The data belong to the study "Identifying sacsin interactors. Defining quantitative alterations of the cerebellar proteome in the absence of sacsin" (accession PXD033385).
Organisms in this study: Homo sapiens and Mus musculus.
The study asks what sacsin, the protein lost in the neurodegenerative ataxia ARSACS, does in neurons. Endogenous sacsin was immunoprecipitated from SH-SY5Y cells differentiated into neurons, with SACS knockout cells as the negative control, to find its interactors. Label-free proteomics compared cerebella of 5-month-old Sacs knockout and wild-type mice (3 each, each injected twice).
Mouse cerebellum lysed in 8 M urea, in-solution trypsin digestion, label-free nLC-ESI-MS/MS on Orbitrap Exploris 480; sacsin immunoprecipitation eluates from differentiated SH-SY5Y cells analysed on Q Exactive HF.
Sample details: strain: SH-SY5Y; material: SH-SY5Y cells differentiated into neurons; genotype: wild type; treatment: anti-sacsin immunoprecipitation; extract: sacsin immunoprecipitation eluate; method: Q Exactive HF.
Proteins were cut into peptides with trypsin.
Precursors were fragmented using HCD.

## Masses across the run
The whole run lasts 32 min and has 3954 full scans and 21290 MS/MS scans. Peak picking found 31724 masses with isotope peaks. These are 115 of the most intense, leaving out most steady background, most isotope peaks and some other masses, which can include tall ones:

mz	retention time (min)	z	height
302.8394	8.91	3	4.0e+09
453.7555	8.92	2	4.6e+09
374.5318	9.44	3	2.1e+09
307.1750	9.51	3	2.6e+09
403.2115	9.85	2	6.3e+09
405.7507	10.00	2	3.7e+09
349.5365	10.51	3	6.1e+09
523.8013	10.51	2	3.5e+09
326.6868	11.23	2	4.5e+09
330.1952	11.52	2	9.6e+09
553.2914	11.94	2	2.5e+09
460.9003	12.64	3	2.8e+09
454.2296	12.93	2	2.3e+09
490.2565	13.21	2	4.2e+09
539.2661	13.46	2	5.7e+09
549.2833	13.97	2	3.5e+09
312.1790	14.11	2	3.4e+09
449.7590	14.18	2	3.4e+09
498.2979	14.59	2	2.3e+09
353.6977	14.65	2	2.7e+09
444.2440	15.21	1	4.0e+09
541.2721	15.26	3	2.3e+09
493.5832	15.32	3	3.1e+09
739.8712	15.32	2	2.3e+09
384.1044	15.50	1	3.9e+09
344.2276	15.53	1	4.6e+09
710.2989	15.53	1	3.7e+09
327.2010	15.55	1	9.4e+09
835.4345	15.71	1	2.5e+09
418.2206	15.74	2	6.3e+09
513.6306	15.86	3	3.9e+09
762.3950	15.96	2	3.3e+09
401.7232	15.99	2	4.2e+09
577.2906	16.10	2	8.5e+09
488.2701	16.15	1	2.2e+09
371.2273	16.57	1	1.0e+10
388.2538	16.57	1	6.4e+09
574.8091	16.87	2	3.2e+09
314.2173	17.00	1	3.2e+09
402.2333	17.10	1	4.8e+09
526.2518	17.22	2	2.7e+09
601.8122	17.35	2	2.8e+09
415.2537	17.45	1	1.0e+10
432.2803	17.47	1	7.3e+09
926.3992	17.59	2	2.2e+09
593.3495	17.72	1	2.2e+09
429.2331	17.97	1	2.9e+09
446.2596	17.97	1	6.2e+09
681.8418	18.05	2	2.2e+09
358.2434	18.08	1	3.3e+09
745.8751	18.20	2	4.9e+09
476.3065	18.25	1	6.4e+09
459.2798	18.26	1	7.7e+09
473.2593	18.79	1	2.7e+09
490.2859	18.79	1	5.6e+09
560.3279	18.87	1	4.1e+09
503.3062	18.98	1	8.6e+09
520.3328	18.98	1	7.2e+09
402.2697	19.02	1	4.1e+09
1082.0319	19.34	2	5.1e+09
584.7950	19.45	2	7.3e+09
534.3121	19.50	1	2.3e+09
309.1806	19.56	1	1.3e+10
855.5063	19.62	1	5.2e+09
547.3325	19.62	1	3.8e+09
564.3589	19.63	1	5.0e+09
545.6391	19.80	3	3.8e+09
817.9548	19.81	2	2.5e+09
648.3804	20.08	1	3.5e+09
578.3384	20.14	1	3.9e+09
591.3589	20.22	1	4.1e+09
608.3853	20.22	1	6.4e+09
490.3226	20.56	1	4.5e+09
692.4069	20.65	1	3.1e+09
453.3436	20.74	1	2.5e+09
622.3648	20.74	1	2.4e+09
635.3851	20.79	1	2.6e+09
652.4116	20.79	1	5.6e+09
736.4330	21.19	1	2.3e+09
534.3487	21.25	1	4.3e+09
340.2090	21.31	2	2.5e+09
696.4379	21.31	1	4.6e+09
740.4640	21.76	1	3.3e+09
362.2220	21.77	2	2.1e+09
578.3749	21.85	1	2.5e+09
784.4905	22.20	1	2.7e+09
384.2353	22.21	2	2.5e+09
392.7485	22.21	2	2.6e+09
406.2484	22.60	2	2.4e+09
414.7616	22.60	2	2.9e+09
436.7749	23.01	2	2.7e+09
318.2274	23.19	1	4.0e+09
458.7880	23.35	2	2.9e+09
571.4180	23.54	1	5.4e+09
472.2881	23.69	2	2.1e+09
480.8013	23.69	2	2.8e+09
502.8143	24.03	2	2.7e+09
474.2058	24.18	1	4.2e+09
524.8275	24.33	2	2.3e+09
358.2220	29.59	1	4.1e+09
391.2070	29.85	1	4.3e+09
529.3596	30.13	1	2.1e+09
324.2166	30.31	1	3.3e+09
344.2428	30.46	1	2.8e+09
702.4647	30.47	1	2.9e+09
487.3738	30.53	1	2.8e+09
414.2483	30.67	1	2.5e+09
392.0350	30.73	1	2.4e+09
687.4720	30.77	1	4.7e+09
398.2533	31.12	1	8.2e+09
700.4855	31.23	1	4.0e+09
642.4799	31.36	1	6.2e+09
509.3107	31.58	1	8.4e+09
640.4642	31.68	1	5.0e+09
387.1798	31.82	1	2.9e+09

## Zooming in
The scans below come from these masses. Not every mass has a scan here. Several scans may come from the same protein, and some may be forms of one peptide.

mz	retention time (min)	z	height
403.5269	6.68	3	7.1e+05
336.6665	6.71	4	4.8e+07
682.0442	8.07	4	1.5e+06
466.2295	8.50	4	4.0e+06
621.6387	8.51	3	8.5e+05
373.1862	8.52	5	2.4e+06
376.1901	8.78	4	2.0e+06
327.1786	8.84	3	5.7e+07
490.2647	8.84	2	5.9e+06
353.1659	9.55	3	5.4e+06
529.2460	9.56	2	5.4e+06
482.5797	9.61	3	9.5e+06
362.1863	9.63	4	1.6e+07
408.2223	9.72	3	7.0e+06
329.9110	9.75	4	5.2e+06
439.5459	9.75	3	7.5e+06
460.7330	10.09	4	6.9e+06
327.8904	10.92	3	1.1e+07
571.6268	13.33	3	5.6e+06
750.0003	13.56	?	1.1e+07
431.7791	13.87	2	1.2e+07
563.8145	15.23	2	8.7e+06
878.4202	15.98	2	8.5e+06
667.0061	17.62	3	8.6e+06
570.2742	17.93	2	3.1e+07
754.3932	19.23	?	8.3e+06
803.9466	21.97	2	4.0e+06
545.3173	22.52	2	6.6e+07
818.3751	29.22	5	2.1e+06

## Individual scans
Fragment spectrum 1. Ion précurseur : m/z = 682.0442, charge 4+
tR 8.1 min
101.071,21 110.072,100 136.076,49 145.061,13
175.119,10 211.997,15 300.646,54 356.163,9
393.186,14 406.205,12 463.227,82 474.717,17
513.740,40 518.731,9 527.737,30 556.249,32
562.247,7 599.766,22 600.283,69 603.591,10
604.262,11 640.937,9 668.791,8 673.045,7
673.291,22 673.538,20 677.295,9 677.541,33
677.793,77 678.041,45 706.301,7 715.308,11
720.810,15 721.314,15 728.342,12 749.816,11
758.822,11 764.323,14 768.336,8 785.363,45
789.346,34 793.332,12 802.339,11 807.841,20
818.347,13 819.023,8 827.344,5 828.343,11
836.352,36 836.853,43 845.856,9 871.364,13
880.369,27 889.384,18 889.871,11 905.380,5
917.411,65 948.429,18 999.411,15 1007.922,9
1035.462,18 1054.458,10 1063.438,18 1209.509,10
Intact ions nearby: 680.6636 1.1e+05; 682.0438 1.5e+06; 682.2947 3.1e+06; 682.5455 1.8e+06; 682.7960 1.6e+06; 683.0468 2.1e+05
Proposed peptide: SGQSSRGEQHGSSSGSSSSYGQHGSGSR
Estimated confidence: firm, 99%
Also possible: none in contention
Fragment matches:
ion	m/z
imm. Q	101.071
imm. H	110.072
imm. Y	136.076
b2	145.061
y1	175.119
y6 2+	300.646
y7-NH3 2+	356.163
y8 2+	393.186
y4	406.205
y5	463.227
y9 2+	474.717
b10-H2O 2+	518.731
b10 2+	527.737
b11 2+	556.249
b12 2+	599.766
y6	600.283
y19 3+	603.591
y14 2+	677.295
precursor-H2O 4+	677.541
precursor-NH3 4+	677.793
precursor-NH3 4+ iso1	678.041
b15-H2O 2+	706.301
b15 2+	715.308
y15 2+	720.810
y15 2+ iso1	721.314
y7	728.342
b16-H2O 2+	749.816
b16 2+	758.822
y16 2+	764.323
y8-NH3	768.336
y8	785.363
b8	789.346
b17-H2O 2+	793.332
b17 2+	802.339
y17 2+	807.841
y25 3+	818.347
y18-H2O 2+	827.344
y18 2+	836.352
b18-H2O 2+	836.853
b18 2+	845.856
b19-H2O 2+	880.369
b9	917.411
y9	948.429
b21 2+	999.411
y10	1035.462
b10	1054.458
b22 2+	1063.438

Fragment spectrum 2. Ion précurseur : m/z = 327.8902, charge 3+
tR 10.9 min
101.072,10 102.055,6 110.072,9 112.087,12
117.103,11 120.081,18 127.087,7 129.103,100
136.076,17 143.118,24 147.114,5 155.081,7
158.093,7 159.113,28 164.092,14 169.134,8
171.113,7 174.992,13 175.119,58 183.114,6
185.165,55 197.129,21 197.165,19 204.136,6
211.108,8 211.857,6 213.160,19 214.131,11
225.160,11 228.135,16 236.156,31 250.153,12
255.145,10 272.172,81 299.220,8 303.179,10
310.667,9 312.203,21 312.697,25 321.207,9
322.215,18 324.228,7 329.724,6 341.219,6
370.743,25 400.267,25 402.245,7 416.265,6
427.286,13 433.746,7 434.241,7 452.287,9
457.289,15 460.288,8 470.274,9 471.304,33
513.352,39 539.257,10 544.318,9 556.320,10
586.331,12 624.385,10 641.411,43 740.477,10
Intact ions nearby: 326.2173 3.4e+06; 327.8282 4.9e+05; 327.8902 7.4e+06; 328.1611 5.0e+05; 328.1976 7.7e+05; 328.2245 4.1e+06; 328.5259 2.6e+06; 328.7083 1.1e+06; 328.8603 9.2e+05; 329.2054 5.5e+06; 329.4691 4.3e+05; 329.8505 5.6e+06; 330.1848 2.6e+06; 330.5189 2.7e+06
Proposed peptide: KIVQLKPR
Estimated confidence: firm, 99%
Also possible: none in contention
Fragment matches:
ion	m/z
imm. Q	101.072
imm. R-NH3	112.087
y1-NH3	158.093
y1	175.119
b2-NH3	225.160
y2-NH3	255.145
y2	272.172
y5-NH3 2+	312.697
y5 2+	321.207
precursor-NH3 3+	322.215
b3-NH3	324.228
IVQ internal	341.219
y6 2+	370.743
y3	400.267
y7 2+	427.286
b4-NH3	452.287
y4	513.352
y5-NH3	624.385
y5	641.411
y6	740.477

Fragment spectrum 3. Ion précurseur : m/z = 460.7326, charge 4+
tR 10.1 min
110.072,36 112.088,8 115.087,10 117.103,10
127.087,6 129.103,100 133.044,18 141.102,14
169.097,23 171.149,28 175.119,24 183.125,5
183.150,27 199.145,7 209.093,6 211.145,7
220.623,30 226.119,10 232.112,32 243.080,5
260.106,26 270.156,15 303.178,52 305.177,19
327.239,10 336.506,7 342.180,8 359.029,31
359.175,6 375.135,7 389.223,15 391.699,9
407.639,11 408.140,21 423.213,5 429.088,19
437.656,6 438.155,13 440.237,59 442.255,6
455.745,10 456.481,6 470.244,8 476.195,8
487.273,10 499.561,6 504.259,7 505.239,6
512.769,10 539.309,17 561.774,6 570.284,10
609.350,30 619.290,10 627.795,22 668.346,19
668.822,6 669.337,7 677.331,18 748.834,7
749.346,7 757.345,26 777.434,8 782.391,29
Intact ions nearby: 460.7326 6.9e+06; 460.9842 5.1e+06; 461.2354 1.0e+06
Proposed peptide: KVVC(cam)VDDNKNEVHGAR
Estimated confidence: firm, 99%
Also possible: none in contention
Fragment matches:
ion	m/z
imm. H	110.072
imm. R-NH3	112.088
imm. C(cam)	133.044
VV-CO internal	171.149
y1	175.119
VV internal	199.145
b2-NH3	211.145
y4 2+	220.623
VC(cam)-CO internal	232.112
VC(cam) internal	260.106
y5 2+	270.156
y3	303.178
b3	327.239
y9 3+	342.180
VVC(cam) internal	359.175
C(cam)VD internal	375.135
y7 2+	391.699
y4-NH3	423.213
y4	440.237
y8 2+	455.745
precursor-NH3 4+	456.481
b4-NH3	470.244
b4	487.273
y9-NH3 2+	504.259
y9 2+	512.769
y5	539.309
y10-NH3 2+	561.774
y10 2+	570.284
y11 2+	627.795
y6	668.346
y12-NH3 2+	668.822
y12 2+	677.331
y13-NH3 2+	748.834
y13 2+	757.345
y7	782.391

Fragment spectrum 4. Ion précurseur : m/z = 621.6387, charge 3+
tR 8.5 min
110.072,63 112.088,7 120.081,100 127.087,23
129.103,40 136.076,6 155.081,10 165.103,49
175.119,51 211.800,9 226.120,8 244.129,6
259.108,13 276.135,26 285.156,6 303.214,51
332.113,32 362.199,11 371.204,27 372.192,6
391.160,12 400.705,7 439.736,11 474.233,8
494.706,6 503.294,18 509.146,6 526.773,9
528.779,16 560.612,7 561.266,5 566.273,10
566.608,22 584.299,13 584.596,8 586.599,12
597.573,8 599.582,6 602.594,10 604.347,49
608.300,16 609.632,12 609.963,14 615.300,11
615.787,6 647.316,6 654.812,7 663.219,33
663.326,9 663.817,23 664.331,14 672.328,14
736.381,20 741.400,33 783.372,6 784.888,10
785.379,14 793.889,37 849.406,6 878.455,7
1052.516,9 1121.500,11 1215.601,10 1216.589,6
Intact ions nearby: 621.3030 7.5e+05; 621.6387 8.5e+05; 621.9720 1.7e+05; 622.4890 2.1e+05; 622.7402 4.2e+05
Proposed peptide: FQDKQYSSHHTAEKR picked at isotope +1
Estimated confidence: firm, 99%
Also possible: none in contention
Fragment matches:
ion	m/z
imm. H	110.072
imm. R-NH3	112.088
imm. F	120.081
imm. Y	136.076
y1	175.119
DK internal	244.129
b2-NH3	259.108
b2	276.135
y2	303.214
y6-H2O 2+	362.199
y6 2+	371.204
b3	391.160
y7 2+	439.736
y4	503.294
y9 2+	526.773
y5	604.347
y10 2+	608.300
precursor-H2O 3+	615.300
b5	647.316
y11-H2O 2+	663.326
y11-NH3 2+	663.817
y11 2+	672.328
y12 2+	736.381
y6	741.400
y13-H2O 2+	784.888
y13-NH3 2+	785.379
y13 2+	793.889
y14-NH3 2+	849.406
y7	878.455
y9	1052.516
b9	1121.500
y10	1215.601

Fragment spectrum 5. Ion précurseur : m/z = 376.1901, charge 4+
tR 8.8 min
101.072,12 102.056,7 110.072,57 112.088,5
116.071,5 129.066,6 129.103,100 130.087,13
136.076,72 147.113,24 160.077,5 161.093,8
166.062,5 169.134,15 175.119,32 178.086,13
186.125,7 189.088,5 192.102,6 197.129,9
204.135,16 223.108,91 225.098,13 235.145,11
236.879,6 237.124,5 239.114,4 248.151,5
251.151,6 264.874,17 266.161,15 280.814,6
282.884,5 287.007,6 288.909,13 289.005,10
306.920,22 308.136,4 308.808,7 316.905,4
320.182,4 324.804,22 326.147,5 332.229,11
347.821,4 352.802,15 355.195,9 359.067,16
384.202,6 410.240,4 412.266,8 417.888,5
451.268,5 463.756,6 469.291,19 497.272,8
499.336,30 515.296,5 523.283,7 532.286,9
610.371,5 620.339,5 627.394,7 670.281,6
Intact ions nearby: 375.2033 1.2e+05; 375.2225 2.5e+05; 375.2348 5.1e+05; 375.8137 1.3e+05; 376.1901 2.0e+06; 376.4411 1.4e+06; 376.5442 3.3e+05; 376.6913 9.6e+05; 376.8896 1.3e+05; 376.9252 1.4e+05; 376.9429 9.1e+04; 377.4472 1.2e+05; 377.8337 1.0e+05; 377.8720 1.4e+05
Proposed peptide: SYTSHTNEIHKGK
Estimated confidence: firm, 99%
Also possible: none in contention
Fragment matches:
ion	m/z
imm. E	102.056
imm. H	110.072
y1-H2O	129.103
y1-NH3	130.087
imm. Y	136.076
y1	147.113
y2-H2O	186.125
y2	204.135
a2	223.108
y4 2+	235.145
TSH-H2O internal	308.136
TSH internal	326.147
y3	332.229
y9 3+	355.195
y10 3+	384.202
y11 3+	417.888
y8 2+	463.756
y4	469.291
y9-H2O 2+	523.283
y9 2+	532.286

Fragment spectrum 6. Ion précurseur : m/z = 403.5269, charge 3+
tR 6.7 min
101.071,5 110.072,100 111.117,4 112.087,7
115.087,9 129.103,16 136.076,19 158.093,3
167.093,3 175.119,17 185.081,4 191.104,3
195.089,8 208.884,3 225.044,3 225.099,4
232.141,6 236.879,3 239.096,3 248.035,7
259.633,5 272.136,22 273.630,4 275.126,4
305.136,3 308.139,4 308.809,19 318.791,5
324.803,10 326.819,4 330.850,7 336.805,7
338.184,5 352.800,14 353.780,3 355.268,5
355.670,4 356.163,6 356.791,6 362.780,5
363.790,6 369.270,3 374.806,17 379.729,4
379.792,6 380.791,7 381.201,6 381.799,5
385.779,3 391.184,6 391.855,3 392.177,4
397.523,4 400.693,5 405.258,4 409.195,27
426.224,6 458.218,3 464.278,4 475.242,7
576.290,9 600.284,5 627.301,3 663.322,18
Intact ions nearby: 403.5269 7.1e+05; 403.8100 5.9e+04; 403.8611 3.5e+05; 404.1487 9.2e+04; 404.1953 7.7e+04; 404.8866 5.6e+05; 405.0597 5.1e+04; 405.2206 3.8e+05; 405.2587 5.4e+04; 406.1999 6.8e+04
Proposed peptide: RDHHSTHYR
Estimated confidence: firm, 99%
Also possible: none in contention
Fragment matches:
ion	m/z
imm. H	110.072
imm. R-NH3	112.087
imm. Y	136.076
y1-NH3	158.093
y1	175.119
HS internal	225.099
b2	272.136
b4 2+	273.630
HH internal	275.126
b5-H2O 2+	308.139
y2	338.184
a3	381.201
b3-H2O	391.184
y6-NH3 2+	392.177
precursor-H2O 3+	397.523
y6 2+	400.693
b3	409.195
y3-NH3	458.218
y3	475.242
y4	576.290
y5	663.322

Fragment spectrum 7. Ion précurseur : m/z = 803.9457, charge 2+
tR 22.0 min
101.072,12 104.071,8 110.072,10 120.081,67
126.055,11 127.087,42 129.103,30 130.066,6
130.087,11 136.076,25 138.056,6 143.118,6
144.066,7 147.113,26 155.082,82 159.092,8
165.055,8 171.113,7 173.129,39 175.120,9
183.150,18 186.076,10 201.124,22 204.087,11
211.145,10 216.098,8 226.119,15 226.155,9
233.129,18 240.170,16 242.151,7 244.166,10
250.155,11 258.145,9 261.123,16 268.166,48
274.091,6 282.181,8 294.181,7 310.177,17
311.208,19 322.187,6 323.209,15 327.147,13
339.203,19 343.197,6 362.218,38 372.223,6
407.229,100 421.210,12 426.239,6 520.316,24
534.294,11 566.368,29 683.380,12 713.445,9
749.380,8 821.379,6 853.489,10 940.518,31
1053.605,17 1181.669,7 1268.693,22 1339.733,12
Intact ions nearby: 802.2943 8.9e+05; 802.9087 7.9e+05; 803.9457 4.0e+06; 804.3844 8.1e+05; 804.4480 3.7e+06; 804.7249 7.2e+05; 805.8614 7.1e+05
Proposed peptide: GPLASQISGLYLPYK
Estimated confidence: firm, 99%
Also possible: none in contention
Fragment matches:
ion	m/z
imm. Q	101.072
a2	127.087
y1-H2O	129.103
y1-NH3	130.087
imm. Y	136.076
GL-CO internal	143.118
y1	147.113
b2	155.082
GL internal	171.113
IS-CO internal	173.129
PL-CO internal	183.150
IS internal	201.124
PL internal	211.145
SQ internal	216.098
PY-CO internal	233.129
a3	240.170
QI internal	242.151
b3-H2O	250.155
ISG internal	258.145
PY internal	261.123
b3	268.166
PLA internal	282.181
y2	310.177
a4	311.208
b4	339.203
y3	407.229
SGLY internal	421.210
b5	426.239
y4	520.316
y5	683.380
y7	853.489
y8	940.518
y9	1053.605
y10	1181.669
y11	1268.693
y12	1339.733

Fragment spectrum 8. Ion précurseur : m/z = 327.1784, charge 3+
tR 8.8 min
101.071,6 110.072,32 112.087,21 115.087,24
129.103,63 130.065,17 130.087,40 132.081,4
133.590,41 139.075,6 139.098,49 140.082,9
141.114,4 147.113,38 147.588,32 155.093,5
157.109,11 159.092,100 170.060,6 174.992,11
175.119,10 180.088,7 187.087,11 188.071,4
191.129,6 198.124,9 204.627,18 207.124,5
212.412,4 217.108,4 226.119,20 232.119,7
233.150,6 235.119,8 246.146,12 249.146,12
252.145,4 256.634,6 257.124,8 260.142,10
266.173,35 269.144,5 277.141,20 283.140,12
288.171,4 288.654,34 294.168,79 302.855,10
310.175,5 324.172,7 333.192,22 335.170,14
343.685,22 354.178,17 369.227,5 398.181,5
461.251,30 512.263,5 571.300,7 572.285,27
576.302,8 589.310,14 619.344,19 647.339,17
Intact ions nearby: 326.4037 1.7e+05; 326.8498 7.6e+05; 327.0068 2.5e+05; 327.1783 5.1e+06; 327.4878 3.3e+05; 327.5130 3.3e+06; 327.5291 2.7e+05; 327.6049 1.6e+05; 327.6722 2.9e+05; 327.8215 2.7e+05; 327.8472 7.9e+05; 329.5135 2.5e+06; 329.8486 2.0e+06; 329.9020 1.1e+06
Proposed peptide: RHPQGAWK
Estimated confidence: firm, 99%
Also possible: none in contention
Fragment matches:
ion	m/z
imm. Q	101.071
imm. H	110.072
imm. R-NH3	112.087
y1-H2O	129.103
y1-NH3	130.087
b2-NH3 2+	139.075
y1	147.113
b2 2+	147.588
imm. W	159.092
PQ-CO internal	198.124
HP-CO internal	207.124
PQ internal	226.119
HP internal	235.119
QGA internal	257.124
b4 2+	260.142
a2	266.173
b2-NH3	277.141
PQG internal	283.140
b5 2+	288.654
b2	294.168
b6 2+	324.172
y2	333.192
y6-NH3 2+	335.170
y6 2+	343.685
PQGA internal	354.178
y4	461.251
y5-NH3	572.285
b5	576.302
y5	589.310
a6	619.344
b6	647.339

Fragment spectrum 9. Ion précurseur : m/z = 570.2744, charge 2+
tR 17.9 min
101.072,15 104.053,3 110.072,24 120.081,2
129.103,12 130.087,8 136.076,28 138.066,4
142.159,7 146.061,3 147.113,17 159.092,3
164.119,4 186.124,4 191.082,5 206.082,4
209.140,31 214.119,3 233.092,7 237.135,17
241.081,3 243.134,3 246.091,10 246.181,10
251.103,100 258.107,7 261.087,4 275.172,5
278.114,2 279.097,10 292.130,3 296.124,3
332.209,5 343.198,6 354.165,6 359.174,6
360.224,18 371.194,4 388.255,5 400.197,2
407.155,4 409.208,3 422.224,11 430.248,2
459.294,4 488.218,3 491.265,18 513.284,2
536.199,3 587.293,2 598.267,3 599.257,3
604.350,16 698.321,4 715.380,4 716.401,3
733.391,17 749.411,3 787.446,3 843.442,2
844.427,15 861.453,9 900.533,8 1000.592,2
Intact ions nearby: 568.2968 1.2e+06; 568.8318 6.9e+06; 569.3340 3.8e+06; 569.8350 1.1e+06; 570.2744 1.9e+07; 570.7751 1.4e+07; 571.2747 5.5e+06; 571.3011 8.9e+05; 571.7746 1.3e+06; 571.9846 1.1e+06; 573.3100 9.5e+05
Proposed peptide: DYQELMNVK
Estimated confidence: firm, 99%
Also possible: none in contention
Fragment matches:
ion	m/z
imm. Q	101.072
imm. M	104.053
y1-H2O	129.103
y1-NH3	130.087
imm. Y	136.076
y1	147.113
NV-CO internal	186.124
NV internal	214.119
EL internal	243.134
MN internal	246.091
y2	246.181
a2	251.103
QE internal	258.107
b2-H2O	261.087
b2	279.097
YQ internal	292.130
y3-NH3	343.198
LMN internal	359.174
y3	360.224
QEL internal	371.194
b3	407.155
y7-H2O 2+	422.224
ELMN internal	488.218
y4	491.265
b4	536.199
y5	604.350
y6-H2O	715.380
y6	733.391
y7-H2O	843.442
y7-NH3	844.427
y7	861.453

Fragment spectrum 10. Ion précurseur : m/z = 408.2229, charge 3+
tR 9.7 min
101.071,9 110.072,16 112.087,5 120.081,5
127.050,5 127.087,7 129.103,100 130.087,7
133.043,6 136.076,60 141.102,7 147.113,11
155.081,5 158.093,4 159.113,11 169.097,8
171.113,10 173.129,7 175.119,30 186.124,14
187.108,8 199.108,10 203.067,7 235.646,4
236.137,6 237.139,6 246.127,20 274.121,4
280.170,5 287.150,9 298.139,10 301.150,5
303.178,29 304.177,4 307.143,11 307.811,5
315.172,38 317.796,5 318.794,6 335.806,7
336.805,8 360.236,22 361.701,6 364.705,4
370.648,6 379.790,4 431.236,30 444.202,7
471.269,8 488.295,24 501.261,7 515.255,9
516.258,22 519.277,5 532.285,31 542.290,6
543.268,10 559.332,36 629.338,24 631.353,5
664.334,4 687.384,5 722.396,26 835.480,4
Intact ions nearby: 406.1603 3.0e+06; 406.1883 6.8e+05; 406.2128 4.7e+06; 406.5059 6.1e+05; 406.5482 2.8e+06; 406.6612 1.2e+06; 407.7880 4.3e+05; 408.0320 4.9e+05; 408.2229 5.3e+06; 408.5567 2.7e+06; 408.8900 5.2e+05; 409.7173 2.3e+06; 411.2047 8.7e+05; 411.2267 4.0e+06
Proposed peptide: GKDSLYAQGKR
Estimated confidence: firm, 99%
Also possible: none in contention
Fragment matches:
ion	m/z
imm. Q	101.071
imm. R-NH3	112.087
imm. Y	136.076
y1-NH3	158.093
b2-NH3	169.097
y1	175.119
b2	186.124
y4-NH3 2+	236.137
y5 2+	280.170
b3	301.150
y3	360.236
y6 2+	361.701
y4-NH3	471.269
y4	488.295
b10-NH3 2+	516.258
y9 2+	519.277
y5	559.332
b6	664.334
y6	722.396
y7	835.480

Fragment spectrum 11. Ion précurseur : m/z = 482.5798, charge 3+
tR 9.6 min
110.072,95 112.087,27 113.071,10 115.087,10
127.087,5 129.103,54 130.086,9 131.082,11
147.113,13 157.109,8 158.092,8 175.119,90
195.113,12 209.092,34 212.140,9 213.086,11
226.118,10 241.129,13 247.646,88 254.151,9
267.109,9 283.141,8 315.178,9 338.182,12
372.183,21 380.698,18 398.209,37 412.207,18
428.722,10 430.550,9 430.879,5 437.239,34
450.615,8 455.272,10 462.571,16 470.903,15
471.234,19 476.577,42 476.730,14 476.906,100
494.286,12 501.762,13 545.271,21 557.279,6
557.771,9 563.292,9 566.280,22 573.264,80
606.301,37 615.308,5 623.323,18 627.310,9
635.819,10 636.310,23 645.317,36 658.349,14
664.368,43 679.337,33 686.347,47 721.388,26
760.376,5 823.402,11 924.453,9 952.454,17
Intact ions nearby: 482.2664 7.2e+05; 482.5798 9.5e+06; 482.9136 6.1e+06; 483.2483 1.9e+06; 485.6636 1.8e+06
Proposed peptide: ASREEIHEYRR
Estimated confidence: firm, 99%
Also possible: none in contention
Fragment matches:
ion	m/z
imm. H	110.072
imm. R-NH3	112.087
a2	131.082
y1-H2O	157.109
b3 2+	158.092
y1	175.119
y3 2+	247.646
HE internal	267.109
b3	315.178
y5-NH3 2+	372.183
y5 2+	380.698
b7 2+	412.207
y6-NH3 2+	428.722
y6 2+	437.239
precursor-H2O 3+	476.577
b8 2+	476.730
precursor-NH3 3+	476.906
y3	494.286
y7 2+	501.762
a5	545.271
y8-H2O 2+	557.279
y8-NH3 2+	557.771
y8 2+	566.280
b5	573.264
y4-NH3	606.301
y4	623.323
b10-H2O 2+	627.310
y9-NH3 2+	635.819
b10 2+	636.310
a6	658.349
y10-NH3 2+	679.337
b6	686.347
y5	760.376
b7	823.402
a8	924.453
b8	952.454

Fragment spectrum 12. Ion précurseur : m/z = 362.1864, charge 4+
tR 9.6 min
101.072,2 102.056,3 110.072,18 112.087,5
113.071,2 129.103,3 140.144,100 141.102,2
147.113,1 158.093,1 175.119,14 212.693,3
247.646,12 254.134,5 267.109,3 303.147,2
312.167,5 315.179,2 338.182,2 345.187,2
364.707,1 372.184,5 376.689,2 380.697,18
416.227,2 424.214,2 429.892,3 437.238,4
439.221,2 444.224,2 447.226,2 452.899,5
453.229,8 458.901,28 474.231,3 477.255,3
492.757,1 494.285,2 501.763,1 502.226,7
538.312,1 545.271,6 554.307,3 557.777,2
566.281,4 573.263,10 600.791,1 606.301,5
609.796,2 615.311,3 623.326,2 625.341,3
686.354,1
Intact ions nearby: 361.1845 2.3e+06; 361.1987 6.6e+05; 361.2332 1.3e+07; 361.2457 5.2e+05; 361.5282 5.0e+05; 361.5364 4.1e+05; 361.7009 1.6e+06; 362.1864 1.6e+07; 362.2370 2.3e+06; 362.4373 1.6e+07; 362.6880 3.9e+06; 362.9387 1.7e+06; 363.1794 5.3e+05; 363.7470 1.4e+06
The same neutral mass as scan 11, at another charge and at about the same time. Recurring here: that scan's y1, y3, y3 2+, y4, y5 2+, y6 2+, y7 2+ and y8 2+.
Proposed peptide: ASREEIHEYRR
Estimated confidence: firm, 99%
Also possible: none in contention
Fragment matches:
ion	m/z
imm. E	102.056
imm. H	110.072
imm. R-NH3	112.087
b3 2+	158.093
y1	175.119
y3 2+	247.646
y5 3+	254.134
HE internal	267.109
y4 2+	312.167
b3	315.179
y5-NH3 2+	372.184
y5 2+	380.697
a4	416.227
y9 3+	429.892
y6 2+	437.238
b4	444.224
y10 3+	458.901
y3-NH3	477.255
y7-H2O 2+	492.757
y3	494.285
y7 2+	501.763
SREE internal	502.226
a5	545.271
y8 2+	566.281
b5	573.263
y4-NH3	606.301
y4	623.326
b6	686.354

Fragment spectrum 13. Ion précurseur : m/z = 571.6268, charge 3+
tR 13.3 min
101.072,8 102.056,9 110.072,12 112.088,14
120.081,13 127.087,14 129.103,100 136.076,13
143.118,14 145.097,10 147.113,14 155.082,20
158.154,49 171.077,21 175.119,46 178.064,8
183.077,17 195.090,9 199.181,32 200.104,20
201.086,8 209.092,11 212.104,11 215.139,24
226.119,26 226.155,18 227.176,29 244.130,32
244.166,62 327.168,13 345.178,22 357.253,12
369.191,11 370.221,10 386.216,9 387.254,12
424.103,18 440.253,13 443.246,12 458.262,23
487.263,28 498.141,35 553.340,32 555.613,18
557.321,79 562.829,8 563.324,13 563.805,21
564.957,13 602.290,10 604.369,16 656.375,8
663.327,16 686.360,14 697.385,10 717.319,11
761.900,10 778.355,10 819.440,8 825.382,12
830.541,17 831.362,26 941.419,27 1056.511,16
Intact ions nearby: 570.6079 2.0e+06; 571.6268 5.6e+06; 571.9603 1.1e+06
Proposed peptide: RFPVGPPKNDDTPNR picked at isotope +3
Estimated confidence: tentative, 50%
Also possible: RFPVGPPKN(deam)DDTPNR picked at isotope +2 (tentative, 40%)
Either deamidation, or the instrument picked a heavier isotope.
Fragment matches, assuming the first:
ion	m/z
imm. R-NH3	112.088
imm. F	120.081
y1	175.119
y3-NH3	369.191
y3	386.216
y4	487.263
b5	557.321
precursor-NH3 3+	564.957
y5	602.290
y6	717.319
y7	831.362
y9	1056.511

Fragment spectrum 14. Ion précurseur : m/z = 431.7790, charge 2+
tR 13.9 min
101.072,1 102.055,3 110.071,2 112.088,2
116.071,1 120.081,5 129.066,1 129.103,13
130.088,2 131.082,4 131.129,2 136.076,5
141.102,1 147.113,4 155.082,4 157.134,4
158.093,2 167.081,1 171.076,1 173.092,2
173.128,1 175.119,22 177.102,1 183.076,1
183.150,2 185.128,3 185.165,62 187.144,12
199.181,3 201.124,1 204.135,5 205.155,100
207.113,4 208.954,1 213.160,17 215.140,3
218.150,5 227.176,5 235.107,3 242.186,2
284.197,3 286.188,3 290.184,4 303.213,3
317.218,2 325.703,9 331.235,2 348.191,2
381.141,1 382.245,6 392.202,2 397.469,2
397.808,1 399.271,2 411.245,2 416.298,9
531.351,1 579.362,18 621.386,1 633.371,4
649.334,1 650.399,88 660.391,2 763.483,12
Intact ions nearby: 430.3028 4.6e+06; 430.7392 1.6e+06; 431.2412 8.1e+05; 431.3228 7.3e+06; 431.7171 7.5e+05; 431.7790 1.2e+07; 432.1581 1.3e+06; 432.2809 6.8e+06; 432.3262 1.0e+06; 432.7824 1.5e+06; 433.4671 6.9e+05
Proposed peptide: VIAYLKR
Estimated confidence: firm, 99%
Also possible: none in contention
Fragment matches:
ion	m/z
imm. R-NH3	112.088
imm. Y	136.076
IA-CO internal	157.134
y1-NH3	158.093
y1	175.119
IA internal	185.128
a2	185.165
AY-CO internal	207.113
b2	213.160
AY internal	235.107
LK internal	242.186
b3	284.197
y2-NH3	286.188
y4 2+	290.184
y2	303.213
y5 2+	325.703
IAY internal	348.191
y6 2+	382.245
y3-NH3	399.271
y3	416.298
y4	579.362
y5-NH3	633.371
y5	650.399
y6	763.483

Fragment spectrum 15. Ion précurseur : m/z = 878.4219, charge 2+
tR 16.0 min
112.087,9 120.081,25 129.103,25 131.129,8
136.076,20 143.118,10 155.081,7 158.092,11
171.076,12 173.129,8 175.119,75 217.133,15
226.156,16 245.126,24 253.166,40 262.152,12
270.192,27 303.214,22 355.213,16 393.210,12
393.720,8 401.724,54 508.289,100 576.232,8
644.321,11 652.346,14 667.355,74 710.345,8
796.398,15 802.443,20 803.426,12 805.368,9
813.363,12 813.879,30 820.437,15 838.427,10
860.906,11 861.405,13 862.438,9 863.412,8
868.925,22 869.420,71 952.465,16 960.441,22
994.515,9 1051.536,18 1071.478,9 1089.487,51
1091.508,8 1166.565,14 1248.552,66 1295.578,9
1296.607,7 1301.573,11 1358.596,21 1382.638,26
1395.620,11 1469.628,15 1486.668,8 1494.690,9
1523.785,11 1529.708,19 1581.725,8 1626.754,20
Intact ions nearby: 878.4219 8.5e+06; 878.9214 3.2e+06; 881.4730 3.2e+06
Proposed peptide: KPFSEDVNWGYEKR picked at isotope +1
Estimated confidence: good, 90%
Also possible: none in contention
Fragment matches:
ion	m/z
imm. R-NH3	112.087
imm. F	120.081
imm. Y	136.076
y1-NH3	158.092
y1	175.119
b2	226.156
y2	303.214
b3-H2O	355.213
PFSED internal	576.232
y5	652.346
y13-NH3 2+	805.368
y13 2+	813.879
y6	838.427
precursor-H2O 2+	868.925
precursor-NH3 2+	869.420
y7	952.465
y8	1051.536
y9	1166.565
y11	1382.638
y12	1529.708
y13	1626.754

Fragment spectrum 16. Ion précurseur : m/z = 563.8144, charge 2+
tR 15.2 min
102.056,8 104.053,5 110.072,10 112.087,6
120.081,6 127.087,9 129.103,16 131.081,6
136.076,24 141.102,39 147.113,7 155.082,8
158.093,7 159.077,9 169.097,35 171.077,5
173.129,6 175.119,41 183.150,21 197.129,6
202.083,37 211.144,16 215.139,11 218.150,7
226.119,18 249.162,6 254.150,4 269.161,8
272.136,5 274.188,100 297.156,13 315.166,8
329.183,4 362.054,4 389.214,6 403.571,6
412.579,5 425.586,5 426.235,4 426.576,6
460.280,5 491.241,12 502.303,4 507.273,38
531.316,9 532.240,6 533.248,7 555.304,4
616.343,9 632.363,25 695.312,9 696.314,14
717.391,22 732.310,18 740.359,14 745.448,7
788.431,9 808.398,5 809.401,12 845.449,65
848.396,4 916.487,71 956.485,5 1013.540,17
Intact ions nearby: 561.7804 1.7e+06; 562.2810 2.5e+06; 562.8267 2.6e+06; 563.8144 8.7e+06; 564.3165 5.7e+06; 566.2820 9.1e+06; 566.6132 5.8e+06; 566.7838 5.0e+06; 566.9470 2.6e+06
Proposed peptide: IPAGATNIDVR
Estimated confidence: firm, 99%
Also possible: none in contention
Fragment matches:
ion	m/z
imm. R-NH3	112.087
PA-CO internal	141.102
y1-NH3	158.093
PA internal	169.097
y1	175.119
a2	183.150
b2	211.144
PAG internal	226.119
y2	274.188
PAGA internal	297.156
TNI internal	329.183
y3	389.214
y4	502.303
y10 2+	507.273
precursor-NH3 2+	555.304
y5	616.343
y6	717.391
y7	788.431
y8	845.449
y9	916.487
y10	1013.540

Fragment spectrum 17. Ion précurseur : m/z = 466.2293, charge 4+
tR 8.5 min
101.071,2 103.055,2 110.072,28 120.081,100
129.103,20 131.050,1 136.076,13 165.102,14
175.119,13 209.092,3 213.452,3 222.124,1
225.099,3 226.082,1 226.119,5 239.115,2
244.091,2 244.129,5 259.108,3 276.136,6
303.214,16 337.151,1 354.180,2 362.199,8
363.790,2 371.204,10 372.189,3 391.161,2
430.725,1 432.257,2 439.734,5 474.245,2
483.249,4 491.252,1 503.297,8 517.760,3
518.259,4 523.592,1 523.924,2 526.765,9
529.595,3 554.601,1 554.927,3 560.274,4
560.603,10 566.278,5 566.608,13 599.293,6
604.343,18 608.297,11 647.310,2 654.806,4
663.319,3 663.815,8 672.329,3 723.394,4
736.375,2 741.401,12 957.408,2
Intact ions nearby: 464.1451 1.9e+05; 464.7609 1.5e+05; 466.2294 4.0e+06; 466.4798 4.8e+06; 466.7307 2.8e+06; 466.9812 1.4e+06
Proposed peptide: FQDKQYSSHHTAEKR
Estimated confidence: firm, 99%
Also possible: none in contention
Fragment matches:
ion	m/z
imm. Q	101.071
imm. H	110.072
imm. F	120.081
imm. Y	136.076
y1	175.119
SH internal	225.099
HT internal	239.115
QD internal	244.091
DK internal	244.129
b2-NH3	259.108
b2	276.136
y2	303.214
y6-H2O 2+	362.199
y6 2+	371.204
QDK internal	372.189
b3	391.161
y7-H2O 2+	430.725
y3	432.257
y7 2+	439.734
y8-H2O 2+	474.245
y8 2+	483.249
y12 3+	491.252
y4	503.297
y9-H2O 2+	517.760
y9-H2O 2+ iso1	518.259
y9 2+	526.765
y13 3+	529.595
y10-H2O 2+	599.293
y5	604.343
y10 2+	608.297
b5	647.310
y11-H2O 2+	663.319
y11-NH3 2+	663.815
y11 2+	672.329
y6-H2O	723.394
y12 2+	736.375
y6	741.401

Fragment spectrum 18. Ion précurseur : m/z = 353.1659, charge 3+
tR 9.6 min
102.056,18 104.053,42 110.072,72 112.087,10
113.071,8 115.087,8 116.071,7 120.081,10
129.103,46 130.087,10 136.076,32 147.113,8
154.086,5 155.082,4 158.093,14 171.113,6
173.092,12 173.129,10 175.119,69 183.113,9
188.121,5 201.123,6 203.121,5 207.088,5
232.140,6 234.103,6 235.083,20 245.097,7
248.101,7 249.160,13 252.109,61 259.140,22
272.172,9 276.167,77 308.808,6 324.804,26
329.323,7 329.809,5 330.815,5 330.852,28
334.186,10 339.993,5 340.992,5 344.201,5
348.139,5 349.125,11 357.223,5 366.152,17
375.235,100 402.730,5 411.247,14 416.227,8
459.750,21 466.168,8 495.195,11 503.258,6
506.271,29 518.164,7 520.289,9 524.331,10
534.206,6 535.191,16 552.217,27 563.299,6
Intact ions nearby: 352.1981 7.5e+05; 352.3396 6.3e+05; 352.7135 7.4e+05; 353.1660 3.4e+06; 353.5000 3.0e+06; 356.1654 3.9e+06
Proposed peptide: NHNEGMVTR
Estimated confidence: firm, 99%
Also possible: none in contention
Fragment matches:
ion	m/z
imm. E	102.056
imm. M	104.053
imm. H	110.072
imm. R-NH3	112.087
y1-NH3	158.093
VT-CO internal	173.129
y1	175.119
VT-H2O internal	183.113
y3 2+	188.121
VT internal	201.123
b2-NH3	235.083
b4 2+	248.101
b2	252.109
y2-NH3	259.140
y2	276.167
b3-H2O	348.139
b3-NH3	349.125
y3-H2O	357.223
b3	366.152
y3	375.235
b4	495.195
y4	506.271
b5-H2O	534.206
b5-NH3	535.191
b5	552.217
y5	563.299

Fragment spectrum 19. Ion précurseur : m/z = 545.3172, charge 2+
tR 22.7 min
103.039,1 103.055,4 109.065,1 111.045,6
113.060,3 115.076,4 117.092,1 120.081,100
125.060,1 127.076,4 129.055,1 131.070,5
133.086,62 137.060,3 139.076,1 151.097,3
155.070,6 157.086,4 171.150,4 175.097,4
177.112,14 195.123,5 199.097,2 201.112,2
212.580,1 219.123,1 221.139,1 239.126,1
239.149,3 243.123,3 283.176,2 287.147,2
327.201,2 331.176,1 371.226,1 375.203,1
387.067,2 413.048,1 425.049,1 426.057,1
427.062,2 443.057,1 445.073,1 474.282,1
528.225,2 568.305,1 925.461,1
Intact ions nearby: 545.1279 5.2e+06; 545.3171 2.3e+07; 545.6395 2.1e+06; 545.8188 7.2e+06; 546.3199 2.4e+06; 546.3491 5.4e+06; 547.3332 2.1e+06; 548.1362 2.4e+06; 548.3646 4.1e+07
Proposed peptide: not identified

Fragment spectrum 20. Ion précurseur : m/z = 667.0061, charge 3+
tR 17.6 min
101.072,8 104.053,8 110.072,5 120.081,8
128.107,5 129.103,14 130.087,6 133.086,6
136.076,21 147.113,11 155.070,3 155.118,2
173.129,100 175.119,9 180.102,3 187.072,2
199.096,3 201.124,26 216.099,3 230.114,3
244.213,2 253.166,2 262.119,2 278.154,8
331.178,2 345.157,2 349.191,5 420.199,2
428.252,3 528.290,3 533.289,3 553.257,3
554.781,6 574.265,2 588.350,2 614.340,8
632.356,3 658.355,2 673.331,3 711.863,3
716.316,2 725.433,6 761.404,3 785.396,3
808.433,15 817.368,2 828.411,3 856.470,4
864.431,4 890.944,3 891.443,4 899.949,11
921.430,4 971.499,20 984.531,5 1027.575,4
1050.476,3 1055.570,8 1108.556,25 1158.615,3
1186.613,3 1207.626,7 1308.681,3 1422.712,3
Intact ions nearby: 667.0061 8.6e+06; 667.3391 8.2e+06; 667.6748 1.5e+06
Proposed peptide: TVAGTFNTVHYGYNTVVR
Estimated confidence: firm, 99%
Also possible: none in contention
Fragment matches:
ion	m/z
imm. H	110.072
imm. F	120.081
imm. Y	136.076
a2	173.129
y1	175.119
b2	201.124
NT internal	216.099
AGT internal	230.114
FN internal	262.119
y9 2+	554.781
y5	588.350
b7-H2O	673.331
y12 2+	711.863
y13 2+	785.396
y7	808.433
y15 2+	864.431
y16-H2O 2+	890.944
y16-H2O 2+ iso1	891.443
y16 2+	899.949
y8	971.499
y9	1108.556
y10	1207.626
y11	1308.681
y12	1422.712

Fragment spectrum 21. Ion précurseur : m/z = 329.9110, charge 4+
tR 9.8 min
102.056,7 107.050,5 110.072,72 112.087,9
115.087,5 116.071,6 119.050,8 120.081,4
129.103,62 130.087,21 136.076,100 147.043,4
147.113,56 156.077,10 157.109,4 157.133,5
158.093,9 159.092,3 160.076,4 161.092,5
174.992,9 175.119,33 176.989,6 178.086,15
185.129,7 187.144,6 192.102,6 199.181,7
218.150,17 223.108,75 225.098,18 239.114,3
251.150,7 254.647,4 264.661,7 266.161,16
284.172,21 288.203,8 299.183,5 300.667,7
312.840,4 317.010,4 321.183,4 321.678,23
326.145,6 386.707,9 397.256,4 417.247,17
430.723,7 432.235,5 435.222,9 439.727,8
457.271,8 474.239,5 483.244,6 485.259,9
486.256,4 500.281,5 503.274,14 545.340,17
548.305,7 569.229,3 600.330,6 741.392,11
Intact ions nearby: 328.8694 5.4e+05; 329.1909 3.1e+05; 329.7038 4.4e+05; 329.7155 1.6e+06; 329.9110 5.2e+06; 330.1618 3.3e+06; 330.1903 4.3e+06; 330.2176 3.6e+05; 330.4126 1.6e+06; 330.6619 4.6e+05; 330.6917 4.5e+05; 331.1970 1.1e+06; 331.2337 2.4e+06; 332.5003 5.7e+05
Compared with scan 5, the neutral mass is about 185.12 Da lighter. The peaks in common include that scan's y1. Shifted by that mass, divided by the ion's charge: scan 5's y4 to 284.172 (y2 here), y9 2+ to 439.727 (y7 2+ here).
Proposed peptide: SYTSHTNEIHK
Estimated confidence: firm, 99%
Also possible: none in contention
Fragment matches:
ion	m/z
imm. E	102.056
imm. H	110.072
y1-H2O	129.103
y1-NH3	130.087
imm. Y	136.076
y1	147.113
a2	223.108
SH internal	225.098
HT internal	239.114
IH internal	251.150
y4-H2O 2+	254.647
y2-H2O	266.161
y2	284.172
TSH internal	326.145
y3	397.256
y7-H2O 2+	430.723
y7 2+	439.727
y8-H2O 2+	474.239
y8 2+	483.244
y6	741.392

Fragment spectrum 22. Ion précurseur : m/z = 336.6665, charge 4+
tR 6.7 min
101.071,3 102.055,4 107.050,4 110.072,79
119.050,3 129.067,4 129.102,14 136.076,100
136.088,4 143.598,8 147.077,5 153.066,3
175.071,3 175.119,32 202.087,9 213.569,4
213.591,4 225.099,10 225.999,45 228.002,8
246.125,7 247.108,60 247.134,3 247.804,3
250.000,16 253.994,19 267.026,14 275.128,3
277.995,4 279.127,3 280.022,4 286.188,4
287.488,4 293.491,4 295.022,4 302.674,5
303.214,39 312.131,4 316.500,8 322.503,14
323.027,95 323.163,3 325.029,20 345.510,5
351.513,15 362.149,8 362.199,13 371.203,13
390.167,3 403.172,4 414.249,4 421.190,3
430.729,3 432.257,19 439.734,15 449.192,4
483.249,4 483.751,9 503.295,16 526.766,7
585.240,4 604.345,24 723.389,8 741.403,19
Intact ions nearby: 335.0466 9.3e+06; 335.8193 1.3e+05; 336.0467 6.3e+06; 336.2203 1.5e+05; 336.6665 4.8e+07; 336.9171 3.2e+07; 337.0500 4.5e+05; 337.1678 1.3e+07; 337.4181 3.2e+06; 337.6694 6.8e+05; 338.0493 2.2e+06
Against scan 17, this peptide measures about 518.25 Da lighter. Recurring here: that scan's y3, y4, y5, y6, y6 2+, y7 2+, y8 2+ and y9 2+.
Proposed peptide: QYSSHHTAEKR
Estimated confidence: firm, 99%
Also possible: none in contention
Fragment matches:
ion	m/z
a1	101.071
imm. E	102.055
imm. H	110.072
imm. Y	136.076
y2-NH3 2+	143.598
SS-CO internal	147.077
SS internal	175.071
y1	175.119
SH internal	225.099
y6 3+	247.804
HH internal	275.128
y2-NH3	286.188
y7 3+	293.491
y5 2+	302.674
y2	303.214
SSH internal	312.131
y8 3+	322.503
y9 3+	351.513
b6-NH3 2+	362.149
y6-H2O 2+	362.199
y6 2+	371.203
y3-H2O	414.249
y7-H2O 2+	430.729
y3	432.257
y7 2+	439.734
SSHH internal	449.192
y8 2+	483.249
y4	503.295
y9 2+	526.766
b5-H2O	585.240
y5	604.345
y6-H2O	723.389
y6	741.403

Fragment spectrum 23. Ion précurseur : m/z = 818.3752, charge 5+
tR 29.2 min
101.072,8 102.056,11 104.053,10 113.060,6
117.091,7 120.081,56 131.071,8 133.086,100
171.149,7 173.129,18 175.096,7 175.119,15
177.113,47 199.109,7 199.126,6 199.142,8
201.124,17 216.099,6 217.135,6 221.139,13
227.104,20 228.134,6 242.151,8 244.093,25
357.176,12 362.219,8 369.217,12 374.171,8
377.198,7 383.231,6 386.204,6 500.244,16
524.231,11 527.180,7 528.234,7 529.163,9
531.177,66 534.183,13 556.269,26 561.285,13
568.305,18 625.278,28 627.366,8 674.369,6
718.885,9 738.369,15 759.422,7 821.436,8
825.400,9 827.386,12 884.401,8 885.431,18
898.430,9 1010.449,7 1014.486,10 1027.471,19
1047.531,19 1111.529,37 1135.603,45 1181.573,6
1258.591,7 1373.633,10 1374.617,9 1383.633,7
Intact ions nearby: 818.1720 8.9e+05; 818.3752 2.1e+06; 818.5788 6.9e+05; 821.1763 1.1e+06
Proposed peptide: SLGQNPTEAELQDMINEVDADGNGTIDFPEFLTM(ox)MAR picked at isotope +2
Estimated confidence: fair, 70%
Also possible: SLGQNPTEAELQDMINEVDADGN(deam)GTIDFPEFLTM(ox)MAR picked at isotope +1 (speculative, 10%); SLGQNPTEAELQDMINEVDADGNGTIDFPEFLTMM(ox)AR picked at isotope +2 (speculative, 5%)
Fragment matches, assuming the first:
ion	m/z
imm. Q	101.072
imm. E	102.056
imm. M	104.053
imm. F	120.081
a2	173.129
y1	175.119
b2	201.124
ADG internal	244.093
LQD internal	357.176
FPE internal	374.171
y3	377.198
b4	386.204
b5	500.244
y4	524.231
PTEAE internal	528.234
y9 2+	556.269
y5-CH4SO	561.285
y5	625.278
y6-CH4SO	674.369
y6	738.369
y7-CH4SO	821.436
b8	827.386
y7	885.431
b9	898.430
b10-NH3	1010.449
y8	1014.486
b10	1027.471
y9-CH4SO	1047.531
y9	1111.529
y10	1258.591
y11	1373.633
b13	1383.633

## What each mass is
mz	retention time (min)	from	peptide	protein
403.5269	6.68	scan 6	RDHHSTHYR	CHGB
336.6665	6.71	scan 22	QYSSHHTAEKR	CHGB
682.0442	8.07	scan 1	SGQSSRGEQHGSSSGSSSSYGQHGSGSR	HRNR, a contaminant
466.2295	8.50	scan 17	FQDKQYSSHHTAEKR	CHGB
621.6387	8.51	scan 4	FQDKQYSSHHTAEKR picked at isotope +1	CHGB
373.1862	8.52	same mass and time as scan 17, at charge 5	FQDKQYSSHHTAEKR	CHGB
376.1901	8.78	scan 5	SYTSHTNEIHKGK	C7
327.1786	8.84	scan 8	RHPQGAWK	CHGB
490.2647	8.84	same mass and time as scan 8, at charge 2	RHPQGAWK	CHGB
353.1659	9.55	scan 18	NHNEGMVTR	CHGB
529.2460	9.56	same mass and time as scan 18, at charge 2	NHNEGMVTR	CHGB
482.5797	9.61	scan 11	ASREEIHEYRR	INA
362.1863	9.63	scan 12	ASREEIHEYRR	INA
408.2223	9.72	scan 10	GKDSLYAQGKR	RPL36A
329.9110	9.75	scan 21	SYTSHTNEIHK	C7
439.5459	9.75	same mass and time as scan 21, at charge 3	SYTSHTNEIHK	C7
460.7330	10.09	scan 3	KVVC(cam)VDDNKNEVHGAR	ADAMTS9
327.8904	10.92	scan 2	KIVQLKPR	DSP
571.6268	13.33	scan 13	RFPVGPPKNDDTPNR picked at isotope +3 (uncertain)	SCG2
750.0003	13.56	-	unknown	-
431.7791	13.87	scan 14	VIAYLKR	SCG2
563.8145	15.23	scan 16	IPAGATNIDVR	ADAMTS9
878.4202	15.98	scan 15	KPFSEDVNWGYEKR picked at isotope +1	CHGB
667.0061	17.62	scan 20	TVAGTFNTVHYGYNTVVR	ADAMTS9
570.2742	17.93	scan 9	DYQELMNVK	KRT2 (or a close relative), a contaminant
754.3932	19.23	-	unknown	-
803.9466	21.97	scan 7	GPLASQISGLYLPYK	NT5E
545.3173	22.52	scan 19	unknown	-
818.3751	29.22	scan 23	SLGQNPTEAELQDMINEVDADGNGTIDFPEFLTM(ox)MAR picked at isotope +2 (modification uncertain)	CALM1

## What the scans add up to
- Scans 3, 16 and 20: 3 peptides of A disintegrin and metalloproteinase with thrombospondin motifs 9 (ADAMTS9, Q9P2N4). These scans cover residues 754-782 and 1579-1594 of its 1935 residues.
- Scans 4, 6, 8, 15, 17, 18 and 22: 6 peptides of Secretogranin-1 (CHGB, P05060). These scans cover residues 27-35, 325-333, 458-465, 501-515 and 574-587 of its 677 residues.
- Scans 5 and 21: 2 peptides of Complement component C7 (C7, P10643). These scans cover residues 234-246 of its 843 residues.
- Scans 13 and 14: 2 peptides of Secretogranin-2 (SCG2, P13521). These scans cover residues 310-316 and 568-582 of its 617 residues.